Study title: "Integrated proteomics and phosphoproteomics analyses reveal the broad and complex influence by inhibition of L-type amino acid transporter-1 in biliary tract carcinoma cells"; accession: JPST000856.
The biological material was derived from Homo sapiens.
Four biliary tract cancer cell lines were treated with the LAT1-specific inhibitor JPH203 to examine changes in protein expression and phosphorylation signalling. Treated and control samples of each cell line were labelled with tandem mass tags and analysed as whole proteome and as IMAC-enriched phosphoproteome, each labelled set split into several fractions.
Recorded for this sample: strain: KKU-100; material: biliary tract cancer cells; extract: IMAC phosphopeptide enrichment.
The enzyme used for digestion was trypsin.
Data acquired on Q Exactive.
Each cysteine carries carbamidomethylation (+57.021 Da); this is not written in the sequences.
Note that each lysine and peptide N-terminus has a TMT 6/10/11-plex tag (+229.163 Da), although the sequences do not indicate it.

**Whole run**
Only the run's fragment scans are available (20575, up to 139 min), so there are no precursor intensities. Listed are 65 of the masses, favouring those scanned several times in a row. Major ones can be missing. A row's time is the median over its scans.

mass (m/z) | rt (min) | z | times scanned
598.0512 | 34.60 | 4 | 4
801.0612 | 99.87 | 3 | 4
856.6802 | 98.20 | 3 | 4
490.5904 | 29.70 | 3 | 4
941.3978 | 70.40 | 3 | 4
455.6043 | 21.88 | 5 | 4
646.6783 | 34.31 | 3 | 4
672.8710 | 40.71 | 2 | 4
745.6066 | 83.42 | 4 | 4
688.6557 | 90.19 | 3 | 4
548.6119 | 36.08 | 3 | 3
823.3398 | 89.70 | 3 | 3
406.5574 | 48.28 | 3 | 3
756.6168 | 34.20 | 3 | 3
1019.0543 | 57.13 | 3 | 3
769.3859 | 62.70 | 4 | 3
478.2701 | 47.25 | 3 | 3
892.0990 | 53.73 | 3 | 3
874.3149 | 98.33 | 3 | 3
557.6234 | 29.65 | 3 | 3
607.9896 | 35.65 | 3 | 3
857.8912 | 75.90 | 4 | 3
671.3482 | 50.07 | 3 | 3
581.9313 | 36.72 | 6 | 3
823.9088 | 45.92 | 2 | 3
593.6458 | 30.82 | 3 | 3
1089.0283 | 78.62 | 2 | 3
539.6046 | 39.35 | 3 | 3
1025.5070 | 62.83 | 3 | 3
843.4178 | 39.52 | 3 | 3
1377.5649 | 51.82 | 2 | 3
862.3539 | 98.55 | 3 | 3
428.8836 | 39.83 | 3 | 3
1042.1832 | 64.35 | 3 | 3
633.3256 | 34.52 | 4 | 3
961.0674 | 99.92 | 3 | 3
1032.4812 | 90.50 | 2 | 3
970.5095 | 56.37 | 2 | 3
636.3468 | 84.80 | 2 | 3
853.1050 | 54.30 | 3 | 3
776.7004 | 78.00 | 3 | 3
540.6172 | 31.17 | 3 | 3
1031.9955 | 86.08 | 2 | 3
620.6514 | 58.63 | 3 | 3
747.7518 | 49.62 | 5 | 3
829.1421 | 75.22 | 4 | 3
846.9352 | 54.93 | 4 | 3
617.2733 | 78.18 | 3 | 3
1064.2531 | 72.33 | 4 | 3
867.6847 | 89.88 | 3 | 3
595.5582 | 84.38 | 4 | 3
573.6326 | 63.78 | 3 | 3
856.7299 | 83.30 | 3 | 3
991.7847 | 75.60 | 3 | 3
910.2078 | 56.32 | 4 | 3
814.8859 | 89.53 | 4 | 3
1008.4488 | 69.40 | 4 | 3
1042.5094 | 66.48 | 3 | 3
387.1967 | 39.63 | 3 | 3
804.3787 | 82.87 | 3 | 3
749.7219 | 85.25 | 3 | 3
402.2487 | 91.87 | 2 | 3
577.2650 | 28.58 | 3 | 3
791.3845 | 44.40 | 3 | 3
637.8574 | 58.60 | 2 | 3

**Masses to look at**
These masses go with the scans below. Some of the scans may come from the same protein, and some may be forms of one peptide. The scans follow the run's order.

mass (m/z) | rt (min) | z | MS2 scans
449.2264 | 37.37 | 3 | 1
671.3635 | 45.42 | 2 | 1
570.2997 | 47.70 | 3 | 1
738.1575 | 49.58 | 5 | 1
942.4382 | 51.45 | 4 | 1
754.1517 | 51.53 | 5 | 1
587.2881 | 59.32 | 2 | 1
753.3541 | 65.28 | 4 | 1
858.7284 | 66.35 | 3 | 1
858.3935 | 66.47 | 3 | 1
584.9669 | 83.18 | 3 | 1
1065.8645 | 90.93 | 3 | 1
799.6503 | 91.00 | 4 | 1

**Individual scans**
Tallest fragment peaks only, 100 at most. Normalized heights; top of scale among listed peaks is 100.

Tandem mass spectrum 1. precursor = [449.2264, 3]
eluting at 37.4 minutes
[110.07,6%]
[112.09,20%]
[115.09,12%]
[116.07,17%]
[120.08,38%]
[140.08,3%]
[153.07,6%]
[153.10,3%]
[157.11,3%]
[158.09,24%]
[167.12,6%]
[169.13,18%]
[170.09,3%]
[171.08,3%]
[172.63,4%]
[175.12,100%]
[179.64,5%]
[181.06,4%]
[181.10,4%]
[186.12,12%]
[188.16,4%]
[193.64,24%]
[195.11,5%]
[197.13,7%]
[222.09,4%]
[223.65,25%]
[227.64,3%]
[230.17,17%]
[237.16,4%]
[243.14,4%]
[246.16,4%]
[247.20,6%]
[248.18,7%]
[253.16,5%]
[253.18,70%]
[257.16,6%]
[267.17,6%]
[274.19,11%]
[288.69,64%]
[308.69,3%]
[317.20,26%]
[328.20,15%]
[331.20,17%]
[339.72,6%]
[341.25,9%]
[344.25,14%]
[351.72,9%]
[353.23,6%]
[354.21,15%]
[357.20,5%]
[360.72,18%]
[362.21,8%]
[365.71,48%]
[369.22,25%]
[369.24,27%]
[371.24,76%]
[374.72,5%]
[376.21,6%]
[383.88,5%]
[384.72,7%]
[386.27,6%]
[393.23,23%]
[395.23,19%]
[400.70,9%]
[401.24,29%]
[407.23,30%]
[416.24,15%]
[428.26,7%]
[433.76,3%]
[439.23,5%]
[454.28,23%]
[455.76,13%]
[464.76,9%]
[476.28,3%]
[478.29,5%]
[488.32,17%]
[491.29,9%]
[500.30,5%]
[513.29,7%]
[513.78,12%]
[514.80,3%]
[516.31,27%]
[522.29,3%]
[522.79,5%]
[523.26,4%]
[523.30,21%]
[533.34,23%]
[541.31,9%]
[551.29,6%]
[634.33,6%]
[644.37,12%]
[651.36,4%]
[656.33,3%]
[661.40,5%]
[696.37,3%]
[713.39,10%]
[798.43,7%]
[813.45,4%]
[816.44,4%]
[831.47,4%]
Suggested sequence: RFQS[Phospho]M[Oxidation]PVR - firm
Source protein: M-phase inducer phosphatase 2 (CDC25B, P30305)
Peaks accounted for:
* 175.12 = y1
* 371.24 = y3
* 365.71 = b4-H3PO4^2
* 120.08 = imm F
* 516.31 = b2-NH3
* 193.64 = b1^2
* 158.09 = y1-NH3
* 533.34 = b2
* 454.28 = y4-CH4SO
* 112.09 = imm R-NH3
* 230.17 = whole tag
* 331.20 = b3^2
* 354.21 = y3-NH3
* 186.12 = y3^2
* 644.37 = b3-NH3
* 274.19 = y2
* 267.17 = b2^2
* 257.16 = y2-NH3
* 353.23 = y3-H2O
* 386.27 = b1
* 661.40 = b3
* 439.23 = b5-H3PO4^2
* 157.11 = y1-H2O

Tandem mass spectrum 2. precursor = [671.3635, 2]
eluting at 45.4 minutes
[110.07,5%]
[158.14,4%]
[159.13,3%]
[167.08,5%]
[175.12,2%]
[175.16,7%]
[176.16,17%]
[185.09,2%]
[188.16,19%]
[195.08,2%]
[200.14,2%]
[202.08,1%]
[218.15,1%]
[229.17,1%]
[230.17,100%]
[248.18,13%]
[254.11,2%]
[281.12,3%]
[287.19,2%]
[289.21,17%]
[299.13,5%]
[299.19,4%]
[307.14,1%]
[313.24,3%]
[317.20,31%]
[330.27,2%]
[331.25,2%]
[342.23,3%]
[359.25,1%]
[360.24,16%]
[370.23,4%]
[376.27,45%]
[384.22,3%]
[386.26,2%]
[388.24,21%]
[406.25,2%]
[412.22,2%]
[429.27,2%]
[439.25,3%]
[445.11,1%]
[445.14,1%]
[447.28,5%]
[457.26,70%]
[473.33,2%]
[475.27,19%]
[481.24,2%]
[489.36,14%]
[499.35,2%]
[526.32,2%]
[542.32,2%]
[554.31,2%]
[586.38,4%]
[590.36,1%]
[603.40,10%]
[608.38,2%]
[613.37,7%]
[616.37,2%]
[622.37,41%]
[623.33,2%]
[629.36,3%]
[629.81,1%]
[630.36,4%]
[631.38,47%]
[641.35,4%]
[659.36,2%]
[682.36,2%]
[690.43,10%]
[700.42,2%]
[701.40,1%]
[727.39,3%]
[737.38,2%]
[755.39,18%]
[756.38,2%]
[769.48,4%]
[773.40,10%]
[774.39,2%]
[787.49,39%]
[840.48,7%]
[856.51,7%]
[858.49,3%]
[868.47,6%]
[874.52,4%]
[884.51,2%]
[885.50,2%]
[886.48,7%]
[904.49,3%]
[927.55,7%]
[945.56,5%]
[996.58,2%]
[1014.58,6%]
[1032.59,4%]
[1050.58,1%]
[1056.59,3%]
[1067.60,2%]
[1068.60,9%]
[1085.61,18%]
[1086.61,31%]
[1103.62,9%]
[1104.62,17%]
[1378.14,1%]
Suggested sequence: SAS[Phospho]PSNIK - firm
Source protein: SNF-related serine/threonine-protein kinase (SNRK, Q9NRH2)
Peaks accounted for:
* 230.17 = whole tag
* 457.26 = b3-H3PO4
* 376.27 = y1
* 622.37 = parent-H3PO4^2
* 787.49 = y5
* 317.20 = b1
* 388.24 = b2
* 755.39 = b6-H3PO4
* 289.21 = a1
* 360.24 = a2
* 489.36 = y2
* 603.40 = y3
* 690.43 = y4
* 856.51 = y6-H3PO4
* 927.55 = y7-H3PO4
* 868.47 = b7-H3PO4
* 167.08 = int PS-H2O
* 299.13 = int PSN
* 370.23 = b2-H2O
* 769.48 = y5-H2O
* 641.35 = b5-H3PO4
* 586.38 = y3-NH3
* 281.12 = int PSN-H2O
* 185.09 = int PS
* 412.22 = int PSNI
* 554.31 = b4-H3PO4
* 359.25 = y1-NH3
* 202.08 = int SN

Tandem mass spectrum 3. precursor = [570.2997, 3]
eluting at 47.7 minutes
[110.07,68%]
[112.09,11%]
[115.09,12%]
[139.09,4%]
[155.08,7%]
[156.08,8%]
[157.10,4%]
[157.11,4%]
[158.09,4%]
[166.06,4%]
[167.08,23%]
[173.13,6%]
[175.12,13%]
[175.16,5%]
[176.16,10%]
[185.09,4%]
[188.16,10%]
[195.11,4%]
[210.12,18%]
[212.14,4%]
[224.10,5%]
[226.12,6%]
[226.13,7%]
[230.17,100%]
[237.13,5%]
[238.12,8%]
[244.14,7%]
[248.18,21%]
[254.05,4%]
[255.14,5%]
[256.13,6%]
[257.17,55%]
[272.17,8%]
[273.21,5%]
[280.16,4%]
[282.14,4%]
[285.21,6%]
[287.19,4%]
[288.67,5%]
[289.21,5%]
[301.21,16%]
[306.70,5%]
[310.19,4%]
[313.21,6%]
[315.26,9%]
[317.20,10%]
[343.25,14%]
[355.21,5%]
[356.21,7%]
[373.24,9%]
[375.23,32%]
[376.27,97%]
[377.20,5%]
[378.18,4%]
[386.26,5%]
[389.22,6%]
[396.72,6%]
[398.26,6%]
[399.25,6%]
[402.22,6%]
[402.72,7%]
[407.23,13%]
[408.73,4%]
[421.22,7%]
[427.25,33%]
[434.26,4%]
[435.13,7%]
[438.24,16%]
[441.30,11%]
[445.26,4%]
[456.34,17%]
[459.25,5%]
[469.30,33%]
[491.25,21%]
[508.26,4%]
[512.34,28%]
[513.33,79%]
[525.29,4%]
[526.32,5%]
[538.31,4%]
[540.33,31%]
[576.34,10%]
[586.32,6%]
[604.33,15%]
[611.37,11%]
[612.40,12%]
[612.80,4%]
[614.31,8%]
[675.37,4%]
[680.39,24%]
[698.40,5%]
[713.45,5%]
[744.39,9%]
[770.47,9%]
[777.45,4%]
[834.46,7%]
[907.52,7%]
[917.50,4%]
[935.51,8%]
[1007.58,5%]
Suggested sequence: M[Oxidation]NIAS[Phospho]PGTVHK - firm
Source protein: SNF-related serine/threonine-protein kinase (SNRK, Q9NRH2)
Peaks accounted for:
* 230.17 = whole tag
* 376.27 = y1
* 513.33 = y2
* 110.07 = imm H
* 257.17 = y2^2
* 427.25 = b2-CH4SO
* 540.33 = b3-CH4SO
* 491.25 = b2
* 604.33 = b3
* 612.40 = y3
* 611.37 = b4-CH4SO
* 576.34 = a3
* 744.39 = b5-H3PO4
* 770.47 = y5
* 238.12 = int PGT-H2O
* 586.32 = b3-H2O
* 256.13 = int PGT
* 713.45 = y4
* 306.70 = y3^2
* 1007.58 = y8-H3PO4
* 377.20 = b1
* 675.37 = b4
* 434.26 = y6^2

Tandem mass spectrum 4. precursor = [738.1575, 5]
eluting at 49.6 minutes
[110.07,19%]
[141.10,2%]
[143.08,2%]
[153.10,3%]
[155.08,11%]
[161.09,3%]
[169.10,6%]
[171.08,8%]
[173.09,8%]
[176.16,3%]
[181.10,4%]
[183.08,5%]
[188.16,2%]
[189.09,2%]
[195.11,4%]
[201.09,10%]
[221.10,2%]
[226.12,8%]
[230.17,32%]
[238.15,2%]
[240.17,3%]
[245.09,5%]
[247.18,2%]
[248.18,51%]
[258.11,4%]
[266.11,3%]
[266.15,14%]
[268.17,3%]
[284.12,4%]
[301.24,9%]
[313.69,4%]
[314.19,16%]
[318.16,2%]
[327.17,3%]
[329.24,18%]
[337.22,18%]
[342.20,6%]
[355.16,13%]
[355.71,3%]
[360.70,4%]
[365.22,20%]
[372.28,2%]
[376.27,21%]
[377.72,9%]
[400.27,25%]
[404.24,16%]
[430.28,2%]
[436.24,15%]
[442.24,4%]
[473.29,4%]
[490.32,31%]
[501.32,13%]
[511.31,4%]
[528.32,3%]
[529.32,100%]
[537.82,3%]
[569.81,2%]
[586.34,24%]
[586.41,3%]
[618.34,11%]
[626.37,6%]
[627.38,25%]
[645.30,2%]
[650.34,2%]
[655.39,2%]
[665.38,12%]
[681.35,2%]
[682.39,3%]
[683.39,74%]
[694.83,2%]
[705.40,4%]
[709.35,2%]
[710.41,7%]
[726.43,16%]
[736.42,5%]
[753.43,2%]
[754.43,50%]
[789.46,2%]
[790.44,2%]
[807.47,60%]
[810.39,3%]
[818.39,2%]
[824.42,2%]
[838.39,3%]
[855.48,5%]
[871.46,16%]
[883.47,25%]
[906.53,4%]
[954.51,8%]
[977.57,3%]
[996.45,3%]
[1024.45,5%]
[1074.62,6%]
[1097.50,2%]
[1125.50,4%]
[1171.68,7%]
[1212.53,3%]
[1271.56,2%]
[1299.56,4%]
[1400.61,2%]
Suggested sequence: ARVAEPGAEATSSTGEESGS[Phospho]EHPPAVPM[Oxidation]HNK isolated at M+2 - speculative; or ARVAEPGAEATSSTGEES[Phospho]GSEHPPAVPM[Oxidation]HNK isolated at M+2 - speculative; or ARVAEPGAEATSS[Phospho]TGEESGSEHPPAVPM[Oxidation]HNK isolated at M+2 - speculative; or ARVAEPGAEATS[Phospho]STGEESGSEHPPAVPM[Oxidation]HNK isolated at M+2 - speculative
The site of the modification is ambiguous.
Source protein: Ribosomal RNA processing protein 1 homolog B (RRP1B, Q14684), if the peptide is right
Peaks accounted for under the best match:
* 807.47 = y5-CH4SO
* 230.17 = whole tag
* 490.32 = y2
* 627.38 = y3
* 586.34 = y9-CH4SO^2
* 376.27 = y1
* 110.07 = imm H
* 314.19 = y3^2
* 404.24 = y5-CH4SO^2
* 871.46 = y5
* 436.24 = y5^2
* 618.34 = y9^2
* 1171.68 = y9-CH4SO
* 710.41 = y4-CH4SO
* 1074.62 = y8-CH4SO
* 473.29 = y2-NH3
* 906.53 = y6-CH4SO
* 537.82 = y8-CH4SO^2
* 977.57 = y7-CH4SO
* 569.81 = y8^2

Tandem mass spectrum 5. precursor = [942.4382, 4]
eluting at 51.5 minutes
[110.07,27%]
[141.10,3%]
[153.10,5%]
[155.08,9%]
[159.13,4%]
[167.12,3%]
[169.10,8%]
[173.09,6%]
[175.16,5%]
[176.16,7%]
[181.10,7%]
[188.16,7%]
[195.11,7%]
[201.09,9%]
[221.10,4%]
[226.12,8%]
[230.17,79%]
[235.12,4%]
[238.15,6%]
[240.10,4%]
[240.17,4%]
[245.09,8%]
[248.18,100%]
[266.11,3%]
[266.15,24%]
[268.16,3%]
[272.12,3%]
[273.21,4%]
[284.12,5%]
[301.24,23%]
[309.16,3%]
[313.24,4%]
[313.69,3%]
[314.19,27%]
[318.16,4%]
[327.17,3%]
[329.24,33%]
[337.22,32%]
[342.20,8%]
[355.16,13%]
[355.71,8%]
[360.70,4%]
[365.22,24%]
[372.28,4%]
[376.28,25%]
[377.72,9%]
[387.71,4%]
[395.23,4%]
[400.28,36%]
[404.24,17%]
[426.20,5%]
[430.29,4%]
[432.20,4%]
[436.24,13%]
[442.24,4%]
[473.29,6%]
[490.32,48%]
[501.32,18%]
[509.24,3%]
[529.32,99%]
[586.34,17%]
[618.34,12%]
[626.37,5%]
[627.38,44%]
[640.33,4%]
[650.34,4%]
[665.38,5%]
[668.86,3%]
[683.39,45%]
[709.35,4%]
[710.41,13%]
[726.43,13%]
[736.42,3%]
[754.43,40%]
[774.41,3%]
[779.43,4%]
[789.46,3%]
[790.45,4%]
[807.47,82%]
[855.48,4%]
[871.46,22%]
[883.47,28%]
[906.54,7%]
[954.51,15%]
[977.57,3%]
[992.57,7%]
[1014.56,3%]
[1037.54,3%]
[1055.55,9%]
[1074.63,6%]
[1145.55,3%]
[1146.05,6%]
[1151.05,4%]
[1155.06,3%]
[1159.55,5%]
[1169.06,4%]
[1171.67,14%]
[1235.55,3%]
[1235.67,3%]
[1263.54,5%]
Suggested sequence: no peptide assigned

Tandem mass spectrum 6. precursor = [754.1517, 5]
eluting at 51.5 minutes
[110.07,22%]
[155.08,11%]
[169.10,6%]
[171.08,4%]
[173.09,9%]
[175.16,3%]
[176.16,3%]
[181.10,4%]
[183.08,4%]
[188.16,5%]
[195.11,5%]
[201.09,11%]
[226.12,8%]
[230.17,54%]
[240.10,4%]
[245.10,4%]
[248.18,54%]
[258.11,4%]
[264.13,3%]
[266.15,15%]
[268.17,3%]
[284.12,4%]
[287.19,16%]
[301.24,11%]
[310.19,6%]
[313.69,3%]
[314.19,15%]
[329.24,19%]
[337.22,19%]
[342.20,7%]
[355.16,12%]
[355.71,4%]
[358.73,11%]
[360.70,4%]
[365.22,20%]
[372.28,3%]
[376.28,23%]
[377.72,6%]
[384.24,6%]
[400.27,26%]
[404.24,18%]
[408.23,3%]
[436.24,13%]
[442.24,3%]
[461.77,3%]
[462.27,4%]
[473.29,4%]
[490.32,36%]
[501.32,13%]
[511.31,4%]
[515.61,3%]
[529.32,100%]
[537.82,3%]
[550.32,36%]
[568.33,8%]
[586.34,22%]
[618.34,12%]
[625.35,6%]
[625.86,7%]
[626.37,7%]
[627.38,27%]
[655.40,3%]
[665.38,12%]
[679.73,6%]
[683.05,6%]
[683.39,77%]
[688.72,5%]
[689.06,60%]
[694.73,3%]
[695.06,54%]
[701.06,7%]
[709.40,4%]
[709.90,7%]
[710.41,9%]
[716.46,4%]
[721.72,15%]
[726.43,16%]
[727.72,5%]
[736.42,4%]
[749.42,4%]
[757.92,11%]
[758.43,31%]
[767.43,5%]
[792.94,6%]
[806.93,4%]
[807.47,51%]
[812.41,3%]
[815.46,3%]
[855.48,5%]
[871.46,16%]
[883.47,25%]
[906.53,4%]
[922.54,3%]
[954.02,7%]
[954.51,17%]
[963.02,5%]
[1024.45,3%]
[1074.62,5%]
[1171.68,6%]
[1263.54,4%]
Suggested sequence: no peptide assigned

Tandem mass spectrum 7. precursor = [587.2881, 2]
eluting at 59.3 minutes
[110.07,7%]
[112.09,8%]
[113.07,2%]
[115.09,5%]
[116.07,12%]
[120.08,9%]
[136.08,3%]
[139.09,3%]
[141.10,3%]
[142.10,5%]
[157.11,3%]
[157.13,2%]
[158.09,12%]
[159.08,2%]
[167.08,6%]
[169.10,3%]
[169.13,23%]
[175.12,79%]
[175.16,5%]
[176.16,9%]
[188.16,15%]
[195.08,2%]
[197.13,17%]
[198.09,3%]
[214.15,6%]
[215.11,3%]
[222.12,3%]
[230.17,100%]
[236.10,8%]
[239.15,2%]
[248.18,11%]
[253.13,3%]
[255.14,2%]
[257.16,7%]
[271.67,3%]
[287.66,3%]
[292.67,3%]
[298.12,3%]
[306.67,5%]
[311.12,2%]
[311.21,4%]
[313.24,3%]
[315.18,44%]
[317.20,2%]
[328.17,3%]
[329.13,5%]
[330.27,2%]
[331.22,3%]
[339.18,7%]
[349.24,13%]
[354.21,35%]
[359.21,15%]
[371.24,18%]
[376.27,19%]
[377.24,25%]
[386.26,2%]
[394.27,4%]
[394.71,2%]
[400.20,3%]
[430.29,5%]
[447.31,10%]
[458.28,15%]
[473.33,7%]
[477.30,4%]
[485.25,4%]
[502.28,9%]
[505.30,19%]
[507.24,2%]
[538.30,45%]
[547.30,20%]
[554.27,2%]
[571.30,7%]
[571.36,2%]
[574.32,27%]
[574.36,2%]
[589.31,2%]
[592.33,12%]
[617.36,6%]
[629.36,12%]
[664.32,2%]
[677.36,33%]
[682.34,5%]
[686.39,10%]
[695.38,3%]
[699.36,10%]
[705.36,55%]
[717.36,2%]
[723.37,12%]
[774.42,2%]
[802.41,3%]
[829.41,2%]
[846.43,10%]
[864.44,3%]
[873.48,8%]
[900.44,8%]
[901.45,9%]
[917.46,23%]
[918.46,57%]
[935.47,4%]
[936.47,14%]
Suggested sequence: FQS[Phospho]MPVR - firm
Source protein: M-phase inducer phosphatase 2 (CDC25B, P30305)
Peaks accounted for:
* 230.17 = whole tag
* 175.12 = y1
* 705.36 = b4-H3PO4
* 538.30 = parent-H3PO4^2
* 354.21 = y3-NH3
* 574.32 = b3-H3PO4
* 377.24 = b1
* 505.30 = b2
* 371.24 = y3
* 349.24 = a1
* 158.09 = y1-NH3
* 699.36 = y6-H3PO4
* 120.08 = imm F
* 502.28 = y4
* 112.09 = imm R-NH3
* 257.16 = y2-NH3
* 571.30 = y5-H3PO4
* 477.30 = a2
* 485.25 = y4-NH3
* 157.11 = y1-H2O
* 802.41 = b5-H3PO4
* 328.17 = int MPV

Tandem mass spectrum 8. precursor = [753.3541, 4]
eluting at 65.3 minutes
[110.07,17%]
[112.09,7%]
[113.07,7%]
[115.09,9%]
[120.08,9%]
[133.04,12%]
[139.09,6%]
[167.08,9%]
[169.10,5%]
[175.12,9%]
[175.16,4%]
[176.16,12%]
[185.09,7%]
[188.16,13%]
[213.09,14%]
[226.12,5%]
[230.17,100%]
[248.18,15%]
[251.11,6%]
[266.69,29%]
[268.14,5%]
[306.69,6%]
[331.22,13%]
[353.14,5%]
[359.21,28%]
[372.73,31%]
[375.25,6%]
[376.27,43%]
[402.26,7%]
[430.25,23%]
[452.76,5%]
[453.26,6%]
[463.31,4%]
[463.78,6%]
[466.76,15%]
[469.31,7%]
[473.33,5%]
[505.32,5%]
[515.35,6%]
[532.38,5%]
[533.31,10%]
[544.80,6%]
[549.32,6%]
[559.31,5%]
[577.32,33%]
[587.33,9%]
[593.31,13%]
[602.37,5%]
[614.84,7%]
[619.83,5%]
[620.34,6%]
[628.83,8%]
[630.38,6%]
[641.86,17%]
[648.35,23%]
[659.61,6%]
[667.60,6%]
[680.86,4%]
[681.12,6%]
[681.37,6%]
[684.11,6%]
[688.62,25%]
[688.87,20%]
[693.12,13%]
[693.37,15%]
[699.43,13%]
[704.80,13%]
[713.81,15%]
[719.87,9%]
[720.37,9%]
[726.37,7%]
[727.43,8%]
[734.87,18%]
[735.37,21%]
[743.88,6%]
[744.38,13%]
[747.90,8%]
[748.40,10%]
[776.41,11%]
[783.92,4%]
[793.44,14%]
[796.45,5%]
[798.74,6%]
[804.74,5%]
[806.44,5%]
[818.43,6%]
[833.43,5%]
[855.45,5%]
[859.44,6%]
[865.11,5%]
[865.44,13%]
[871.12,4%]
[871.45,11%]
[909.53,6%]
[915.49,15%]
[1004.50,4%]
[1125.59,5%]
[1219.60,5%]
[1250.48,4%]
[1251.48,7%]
Suggested sequence: EAFAQRPSS[Phospho]APDLM[Oxidation]CLS[Phospho]PDRK - fair; or EAFAQRPS[Phospho]SAPDLM[Oxidation]CLS[Phospho]PDRK - speculative
The site of the modification is ambiguous.
Source protein: M-phase inducer phosphatase 2 (CDC25B, P30305)
Peaks accounted for under the best match:
* 230.17 = whole tag
* 376.27 = y1
* 577.32 = b3
* 372.73 = y4^2
* 266.69 = y2^2
* 359.21 = b1
* 430.25 = b2
* 648.35 = b4
* 735.37 = b12-H3PO4^2 M+1
* 734.87 = b12-H3PO4^2
* 915.49 = b6-NH3
* 466.76 = b6^2
* 331.22 = a1
* 593.31 = b9-H3PO4^2
* 133.04 = imm C(cam)
* 776.41 = b5
* 120.08 = imm F
* 628.83 = b10-H3PO4^2
* 727.43 = y4-NH3
* 112.09 = imm R-NH3
* 402.26 = a2
* 463.78 = y6-H3PO4^2
* 630.38 = y3-NH3
* 549.32 = a3
* 515.35 = y2-NH3
* 559.31 = b3-H2O
* 532.38 = y2

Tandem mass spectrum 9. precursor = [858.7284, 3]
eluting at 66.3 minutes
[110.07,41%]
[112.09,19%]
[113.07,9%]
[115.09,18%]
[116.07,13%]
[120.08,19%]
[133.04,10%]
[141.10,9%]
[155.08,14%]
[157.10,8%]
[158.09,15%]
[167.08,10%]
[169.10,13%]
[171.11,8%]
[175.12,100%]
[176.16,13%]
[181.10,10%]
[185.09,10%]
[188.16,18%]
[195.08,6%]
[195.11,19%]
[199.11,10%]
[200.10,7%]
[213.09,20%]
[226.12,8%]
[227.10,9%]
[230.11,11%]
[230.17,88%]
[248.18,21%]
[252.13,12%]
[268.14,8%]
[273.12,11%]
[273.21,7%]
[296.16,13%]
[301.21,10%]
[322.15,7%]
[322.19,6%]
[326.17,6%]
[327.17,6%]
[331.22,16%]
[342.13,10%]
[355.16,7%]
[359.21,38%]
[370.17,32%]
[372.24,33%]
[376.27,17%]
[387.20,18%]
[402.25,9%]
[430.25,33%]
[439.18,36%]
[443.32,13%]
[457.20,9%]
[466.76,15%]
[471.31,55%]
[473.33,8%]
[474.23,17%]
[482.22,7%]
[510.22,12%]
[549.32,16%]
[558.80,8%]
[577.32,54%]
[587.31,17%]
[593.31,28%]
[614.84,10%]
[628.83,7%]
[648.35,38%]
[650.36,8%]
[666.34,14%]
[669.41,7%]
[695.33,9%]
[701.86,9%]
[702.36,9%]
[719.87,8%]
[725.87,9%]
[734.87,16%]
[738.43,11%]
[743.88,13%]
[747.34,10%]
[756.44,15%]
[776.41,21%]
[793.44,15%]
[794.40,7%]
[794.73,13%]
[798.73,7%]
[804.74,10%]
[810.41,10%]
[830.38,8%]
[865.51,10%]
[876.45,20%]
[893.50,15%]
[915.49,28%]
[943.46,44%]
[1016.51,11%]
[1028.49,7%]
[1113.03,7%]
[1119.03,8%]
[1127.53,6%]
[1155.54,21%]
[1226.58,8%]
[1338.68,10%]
Suggested sequence: EAFAQRPSS[Phospho]APDLM[Oxidation]CLSPDR isolated at M+1 - good; or EAFAQRPS[Phospho]SAPDLM[Oxidation]CLSPDR isolated at M+1 - speculative
The site of the modification is ambiguous.
Source protein: M-phase inducer phosphatase 2 (CDC25B, P30305)
Peaks accounted for under the best match:
* 175.12 = y1
* 230.17 = whole tag
* 577.32 = b3
* 943.46 = y8-CH4SO
* 359.21 = b1
* 648.35 = b4
* 439.18 = y7-NH3^2
* 430.25 = b2
* 370.17 = y3-NH3
* 593.31 = b9-H3PO4^2
* 915.49 = b6-NH3
* 1155.54 = y10-CH4SO
* 776.41 = b5
* 112.09 = imm R-NH3
* 120.08 = imm F
* 387.20 = y3
* 587.31 = y5
* 474.23 = y4
* 331.22 = a1
* 734.87 = b12-H3PO4^2
* 549.32 = a3
* 158.09 = y1-NH3
* 466.76 = b6^2
* 273.12 = y2-NH3
* 133.04 = imm C(cam)
* 747.34 = y6
* 457.20 = y4-NH3
* 402.25 = a2
* 558.80 = b8^2
* 830.38 = y7-CH4SO
* 1226.58 = y11-CH4SO
* 628.83 = b10-H3PO4^2
* 326.17 = int PDL

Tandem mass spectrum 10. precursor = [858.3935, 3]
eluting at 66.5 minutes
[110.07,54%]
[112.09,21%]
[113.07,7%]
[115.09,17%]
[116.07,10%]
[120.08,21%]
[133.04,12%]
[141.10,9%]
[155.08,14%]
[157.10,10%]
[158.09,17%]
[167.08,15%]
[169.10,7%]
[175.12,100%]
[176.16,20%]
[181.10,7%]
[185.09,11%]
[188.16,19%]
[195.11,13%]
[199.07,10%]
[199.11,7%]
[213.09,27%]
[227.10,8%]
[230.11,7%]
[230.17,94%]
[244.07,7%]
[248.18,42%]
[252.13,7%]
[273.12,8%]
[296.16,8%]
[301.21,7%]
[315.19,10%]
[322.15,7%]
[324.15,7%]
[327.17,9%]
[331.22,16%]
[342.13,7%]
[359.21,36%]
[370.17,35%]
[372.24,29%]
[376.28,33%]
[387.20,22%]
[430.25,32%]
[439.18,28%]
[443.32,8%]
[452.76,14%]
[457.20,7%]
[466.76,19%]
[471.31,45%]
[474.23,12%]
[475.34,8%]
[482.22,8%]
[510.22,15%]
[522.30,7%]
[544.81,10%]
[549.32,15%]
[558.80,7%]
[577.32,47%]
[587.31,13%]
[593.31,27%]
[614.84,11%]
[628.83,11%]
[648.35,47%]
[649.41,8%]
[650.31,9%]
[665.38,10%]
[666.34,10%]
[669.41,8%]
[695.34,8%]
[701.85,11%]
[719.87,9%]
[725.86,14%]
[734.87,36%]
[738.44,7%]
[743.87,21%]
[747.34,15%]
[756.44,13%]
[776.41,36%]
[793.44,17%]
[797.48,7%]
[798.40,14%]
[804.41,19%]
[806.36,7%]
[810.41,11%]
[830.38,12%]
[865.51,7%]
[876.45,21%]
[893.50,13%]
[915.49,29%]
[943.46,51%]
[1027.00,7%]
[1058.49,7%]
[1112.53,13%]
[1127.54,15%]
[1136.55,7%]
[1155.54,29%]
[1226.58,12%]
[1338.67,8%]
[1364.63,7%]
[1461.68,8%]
Suggested sequence: EAFAQRPSS[Phospho]APDLM[Oxidation]CLSPDR - good; or EAFAQRPS[Phospho]SAPDLM[Oxidation]CLSPDR - speculative
The site of the modification is ambiguous.
Source protein: M-phase inducer phosphatase 2 (CDC25B, P30305)
Peaks accounted for under the best match:
* 175.12 = y1
* 230.17 = whole tag
* 943.46 = y8-CH4SO
* 577.32 = b3
* 648.35 = b4
* 776.41 = b5
* 734.87 = b12-H3PO4^2
* 359.21 = b1
* 370.17 = y3-NH3
* 430.25 = b2
* 915.49 = b6-NH3
* 1155.54 = y10-CH4SO
* 439.18 = y7-NH3^2
* 593.31 = b9-H3PO4^2
* 387.20 = y3
* 120.08 = imm F
* 112.09 = imm R-NH3
* 466.76 = b6^2
* 158.09 = y1-NH3
* 331.22 = a1
* 747.34 = y6
* 549.32 = a3
* 587.31 = y5
* 830.38 = y7-CH4SO
* 1226.58 = y11-CH4SO
* 133.04 = imm C(cam)
* 474.23 = y4
* 628.83 = b10-H3PO4^2
* 273.12 = y2-NH3
* 558.80 = b8^2
* 1058.49 = y9-CH4SO
* 457.20 = y4-NH3

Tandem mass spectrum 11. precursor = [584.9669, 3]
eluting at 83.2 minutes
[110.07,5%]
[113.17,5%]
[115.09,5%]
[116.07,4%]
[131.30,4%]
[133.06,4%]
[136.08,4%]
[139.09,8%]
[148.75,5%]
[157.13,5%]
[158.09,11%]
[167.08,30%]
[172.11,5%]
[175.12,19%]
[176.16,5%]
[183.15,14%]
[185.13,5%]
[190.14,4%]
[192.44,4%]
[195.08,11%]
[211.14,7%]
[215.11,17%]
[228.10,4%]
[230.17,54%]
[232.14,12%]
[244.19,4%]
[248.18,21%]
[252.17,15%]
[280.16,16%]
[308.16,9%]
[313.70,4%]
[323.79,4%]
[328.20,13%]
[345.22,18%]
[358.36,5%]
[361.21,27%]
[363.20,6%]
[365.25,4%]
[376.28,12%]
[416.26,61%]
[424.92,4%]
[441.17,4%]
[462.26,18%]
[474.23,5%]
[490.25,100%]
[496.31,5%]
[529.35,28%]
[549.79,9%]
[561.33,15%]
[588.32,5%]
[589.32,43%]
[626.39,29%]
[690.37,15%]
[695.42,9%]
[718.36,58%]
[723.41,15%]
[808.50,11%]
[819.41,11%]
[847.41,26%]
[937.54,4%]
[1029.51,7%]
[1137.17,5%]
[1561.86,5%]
Suggested sequence: MEVEELS[Phospho]PLALGR - firm
Source protein: M-phase inducer phosphatase 2 (CDC25B, P30305)
Peaks accounted for:
* 490.25 = b2
* 416.26 = y4
* 718.36 = b4
* 230.17 = whole tag
* 589.32 = b3
* 626.39 = y6
* 529.35 = y5
* 361.21 = b1
* 847.41 = b5
* 175.12 = y1
* 462.26 = a2
* 345.22 = y3
* 215.11 = y2-NH3
* 561.33 = a3
* 690.37 = a4
* 183.15 = int PL-CO
* 328.20 = y3-NH3
* 232.14 = y2
* 819.41 = a5
* 808.50 = y8-H3PO4
* 158.09 = y1-NH3
* 695.42 = y7-H3PO4
* 1029.51 = b7-H3PO4
* 211.14 = int PL
* 185.13 = int LA
* 157.13 = int LA-CO
* 937.54 = y9-H3PO4
* 313.70 = y6^2

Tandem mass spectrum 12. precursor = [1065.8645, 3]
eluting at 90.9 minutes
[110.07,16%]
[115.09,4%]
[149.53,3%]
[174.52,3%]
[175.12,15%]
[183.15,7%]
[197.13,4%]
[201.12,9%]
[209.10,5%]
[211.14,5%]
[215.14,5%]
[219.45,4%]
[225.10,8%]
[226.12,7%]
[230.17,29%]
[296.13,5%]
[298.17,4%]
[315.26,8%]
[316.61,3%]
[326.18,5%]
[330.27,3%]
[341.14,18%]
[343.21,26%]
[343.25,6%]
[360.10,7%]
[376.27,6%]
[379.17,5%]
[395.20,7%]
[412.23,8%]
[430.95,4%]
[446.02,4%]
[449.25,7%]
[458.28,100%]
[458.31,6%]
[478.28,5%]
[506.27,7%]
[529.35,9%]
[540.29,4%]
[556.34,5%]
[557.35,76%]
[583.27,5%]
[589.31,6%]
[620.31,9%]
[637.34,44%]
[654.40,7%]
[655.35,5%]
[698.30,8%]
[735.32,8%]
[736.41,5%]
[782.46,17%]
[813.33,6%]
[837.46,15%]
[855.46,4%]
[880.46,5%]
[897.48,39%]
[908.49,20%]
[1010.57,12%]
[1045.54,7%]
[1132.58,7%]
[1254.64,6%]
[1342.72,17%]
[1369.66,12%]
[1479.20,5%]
Suggested sequence: IDVPQDLEDDLTATPLSHATVPQS[Phospho]PAR - firm
Source protein: SNF-related serine/threonine-protein kinase (SNRK, Q9NRH2)
Peaks accounted for:
* 458.28 = b2
* 557.35 = b3
* 637.34 = y6-H3PO4
* 897.48 = b6
* 230.17 = whole tag
* 343.21 = y3
* 908.49 = y9-H3PO4
* 341.14 = int PQD
* 1342.72 = y13-H3PO4
* 782.46 = b5
* 110.07 = imm H
* 837.46 = y8-H3PO4
* 175.12 = y1
* 1010.57 = b7
* 1369.66 = b10
* 201.12 = int LS
* 529.35 = a3
* 735.32 = y6
* 412.23 = y4-H3PO4
* 698.30 = int PQDLED
* 225.10 = int SH
* 315.26 = a1
* 226.12 = int PQ
* 1132.58 = y11-H3PO4
* 183.15 = int PL-CO
* 1045.54 = y10-H3PO4
* 506.27 = int PLSHA
* 360.10 = int EDD
* 654.40 = b4
* 343.25 = b1
* 1254.64 = b9
* 296.13 = int SHA
* 209.10 = int HA
* 326.18 = y3-NH3
* 215.14 = int LT
* 880.46 = b6-NH3
* 736.41 = y7-H3PO4
* 211.14 = int PL
* 583.27 = int PQDLE
* 298.17 = int PLS
* 540.29 = y5-H3PO4
* 197.13 = int VP

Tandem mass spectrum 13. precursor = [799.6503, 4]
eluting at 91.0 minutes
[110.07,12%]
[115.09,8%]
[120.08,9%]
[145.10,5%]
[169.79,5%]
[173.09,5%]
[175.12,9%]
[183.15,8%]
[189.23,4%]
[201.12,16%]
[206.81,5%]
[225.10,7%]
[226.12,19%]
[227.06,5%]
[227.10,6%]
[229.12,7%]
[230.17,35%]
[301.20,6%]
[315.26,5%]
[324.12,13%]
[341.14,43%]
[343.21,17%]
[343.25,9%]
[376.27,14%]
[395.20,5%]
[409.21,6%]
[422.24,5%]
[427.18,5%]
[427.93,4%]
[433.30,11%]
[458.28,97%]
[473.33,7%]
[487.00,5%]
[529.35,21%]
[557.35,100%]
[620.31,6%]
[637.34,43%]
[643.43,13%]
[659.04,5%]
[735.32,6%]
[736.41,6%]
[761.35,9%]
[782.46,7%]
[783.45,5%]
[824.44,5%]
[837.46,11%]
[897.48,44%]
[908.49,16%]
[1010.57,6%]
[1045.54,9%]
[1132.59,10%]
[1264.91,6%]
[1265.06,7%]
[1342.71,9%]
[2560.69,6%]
Same neutral mass as scan 12, in a different charge state and at about the same time. Recurring here: that scan's b2, b3, b5, b6, b7, y1, y3 and y6.
Suggested sequence: IDVPQDLEDDLTATPLSHATVPQS[Phospho]PAR - firm
Source protein: SNF-related serine/threonine-protein kinase (SNRK, Q9NRH2)
Peaks accounted for:
* 557.35 = b3
* 458.28 = b2
* 897.48 = b6
* 341.14 = int PQD
* 637.34 = y6-H3PO4
* 230.17 = whole tag
* 529.35 = a3
* 226.12 = int PQ
* 343.21 = y3
* 201.12 = int LS
* 908.49 = y9-H3PO4
* 110.07 = imm H
* 837.46 = y8-H3PO4
* 1132.59 = y11-H3PO4
* 343.25 = b1
* 175.12 = y1
* 1342.71 = y13-H3PO4
* 1045.54 = y10-H3PO4
* 782.46 = b5
* 225.10 = int SH
* 229.12 = int DL
* 736.41 = y7-H3PO4
* 1010.57 = b7
* 735.32 = y6
* 315.26 = a1
* 173.09 = int TA
* 145.10 = int TA-CO

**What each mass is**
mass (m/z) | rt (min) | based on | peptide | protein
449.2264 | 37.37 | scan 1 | RFQS[Phospho]M[Oxidation]PVR | CDC25B
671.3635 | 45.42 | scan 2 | SAS[Phospho]PSNIK | SNRK
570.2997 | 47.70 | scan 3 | M[Oxidation]NIAS[Phospho]PGTVHK | SNRK
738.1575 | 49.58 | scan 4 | ARVAEPGAEATSSTGEESGS[Phospho]EHPPAVPM[Oxidation]HNK isolated at M+2 (only a guess) | RRP1B, if the peptide is right
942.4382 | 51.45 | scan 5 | unknown | -
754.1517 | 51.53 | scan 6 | unknown | -
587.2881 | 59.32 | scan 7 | FQS[Phospho]MPVR | CDC25B
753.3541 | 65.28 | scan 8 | EAFAQRPSS[Phospho]APDLM[Oxidation]CLS[Phospho]PDRK (site uncertain) | CDC25B
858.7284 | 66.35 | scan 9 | EAFAQRPSS[Phospho]APDLM[Oxidation]CLSPDR isolated at M+1 (site uncertain) | CDC25B
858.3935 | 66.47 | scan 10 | EAFAQRPSS[Phospho]APDLM[Oxidation]CLSPDR (site uncertain) | CDC25B
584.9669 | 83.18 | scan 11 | MEVEELS[Phospho]PLALGR | CDC25B
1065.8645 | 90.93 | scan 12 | IDVPQDLEDDLTATPLSHATVPQS[Phospho]PAR | SNRK
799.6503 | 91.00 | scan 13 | IDVPQDLEDDLTATPLSHATVPQS[Phospho]PAR | SNRK

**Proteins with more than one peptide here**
- Scans 1, 7, 8, 9, 10 and 11: 5 peptides of M-phase inducer phosphatase 2 (CDC25B, P30305). These scans cover residues 148-155 and 222-255 of its 580 residues.
- Scans 2, 3, 12 and 13: 3 peptides of SNF-related serine/threonine-protein kinase (SNRK, Q9NRH2). These scans cover residues 349-356, 367-393 and 514-524 of its 765 residues.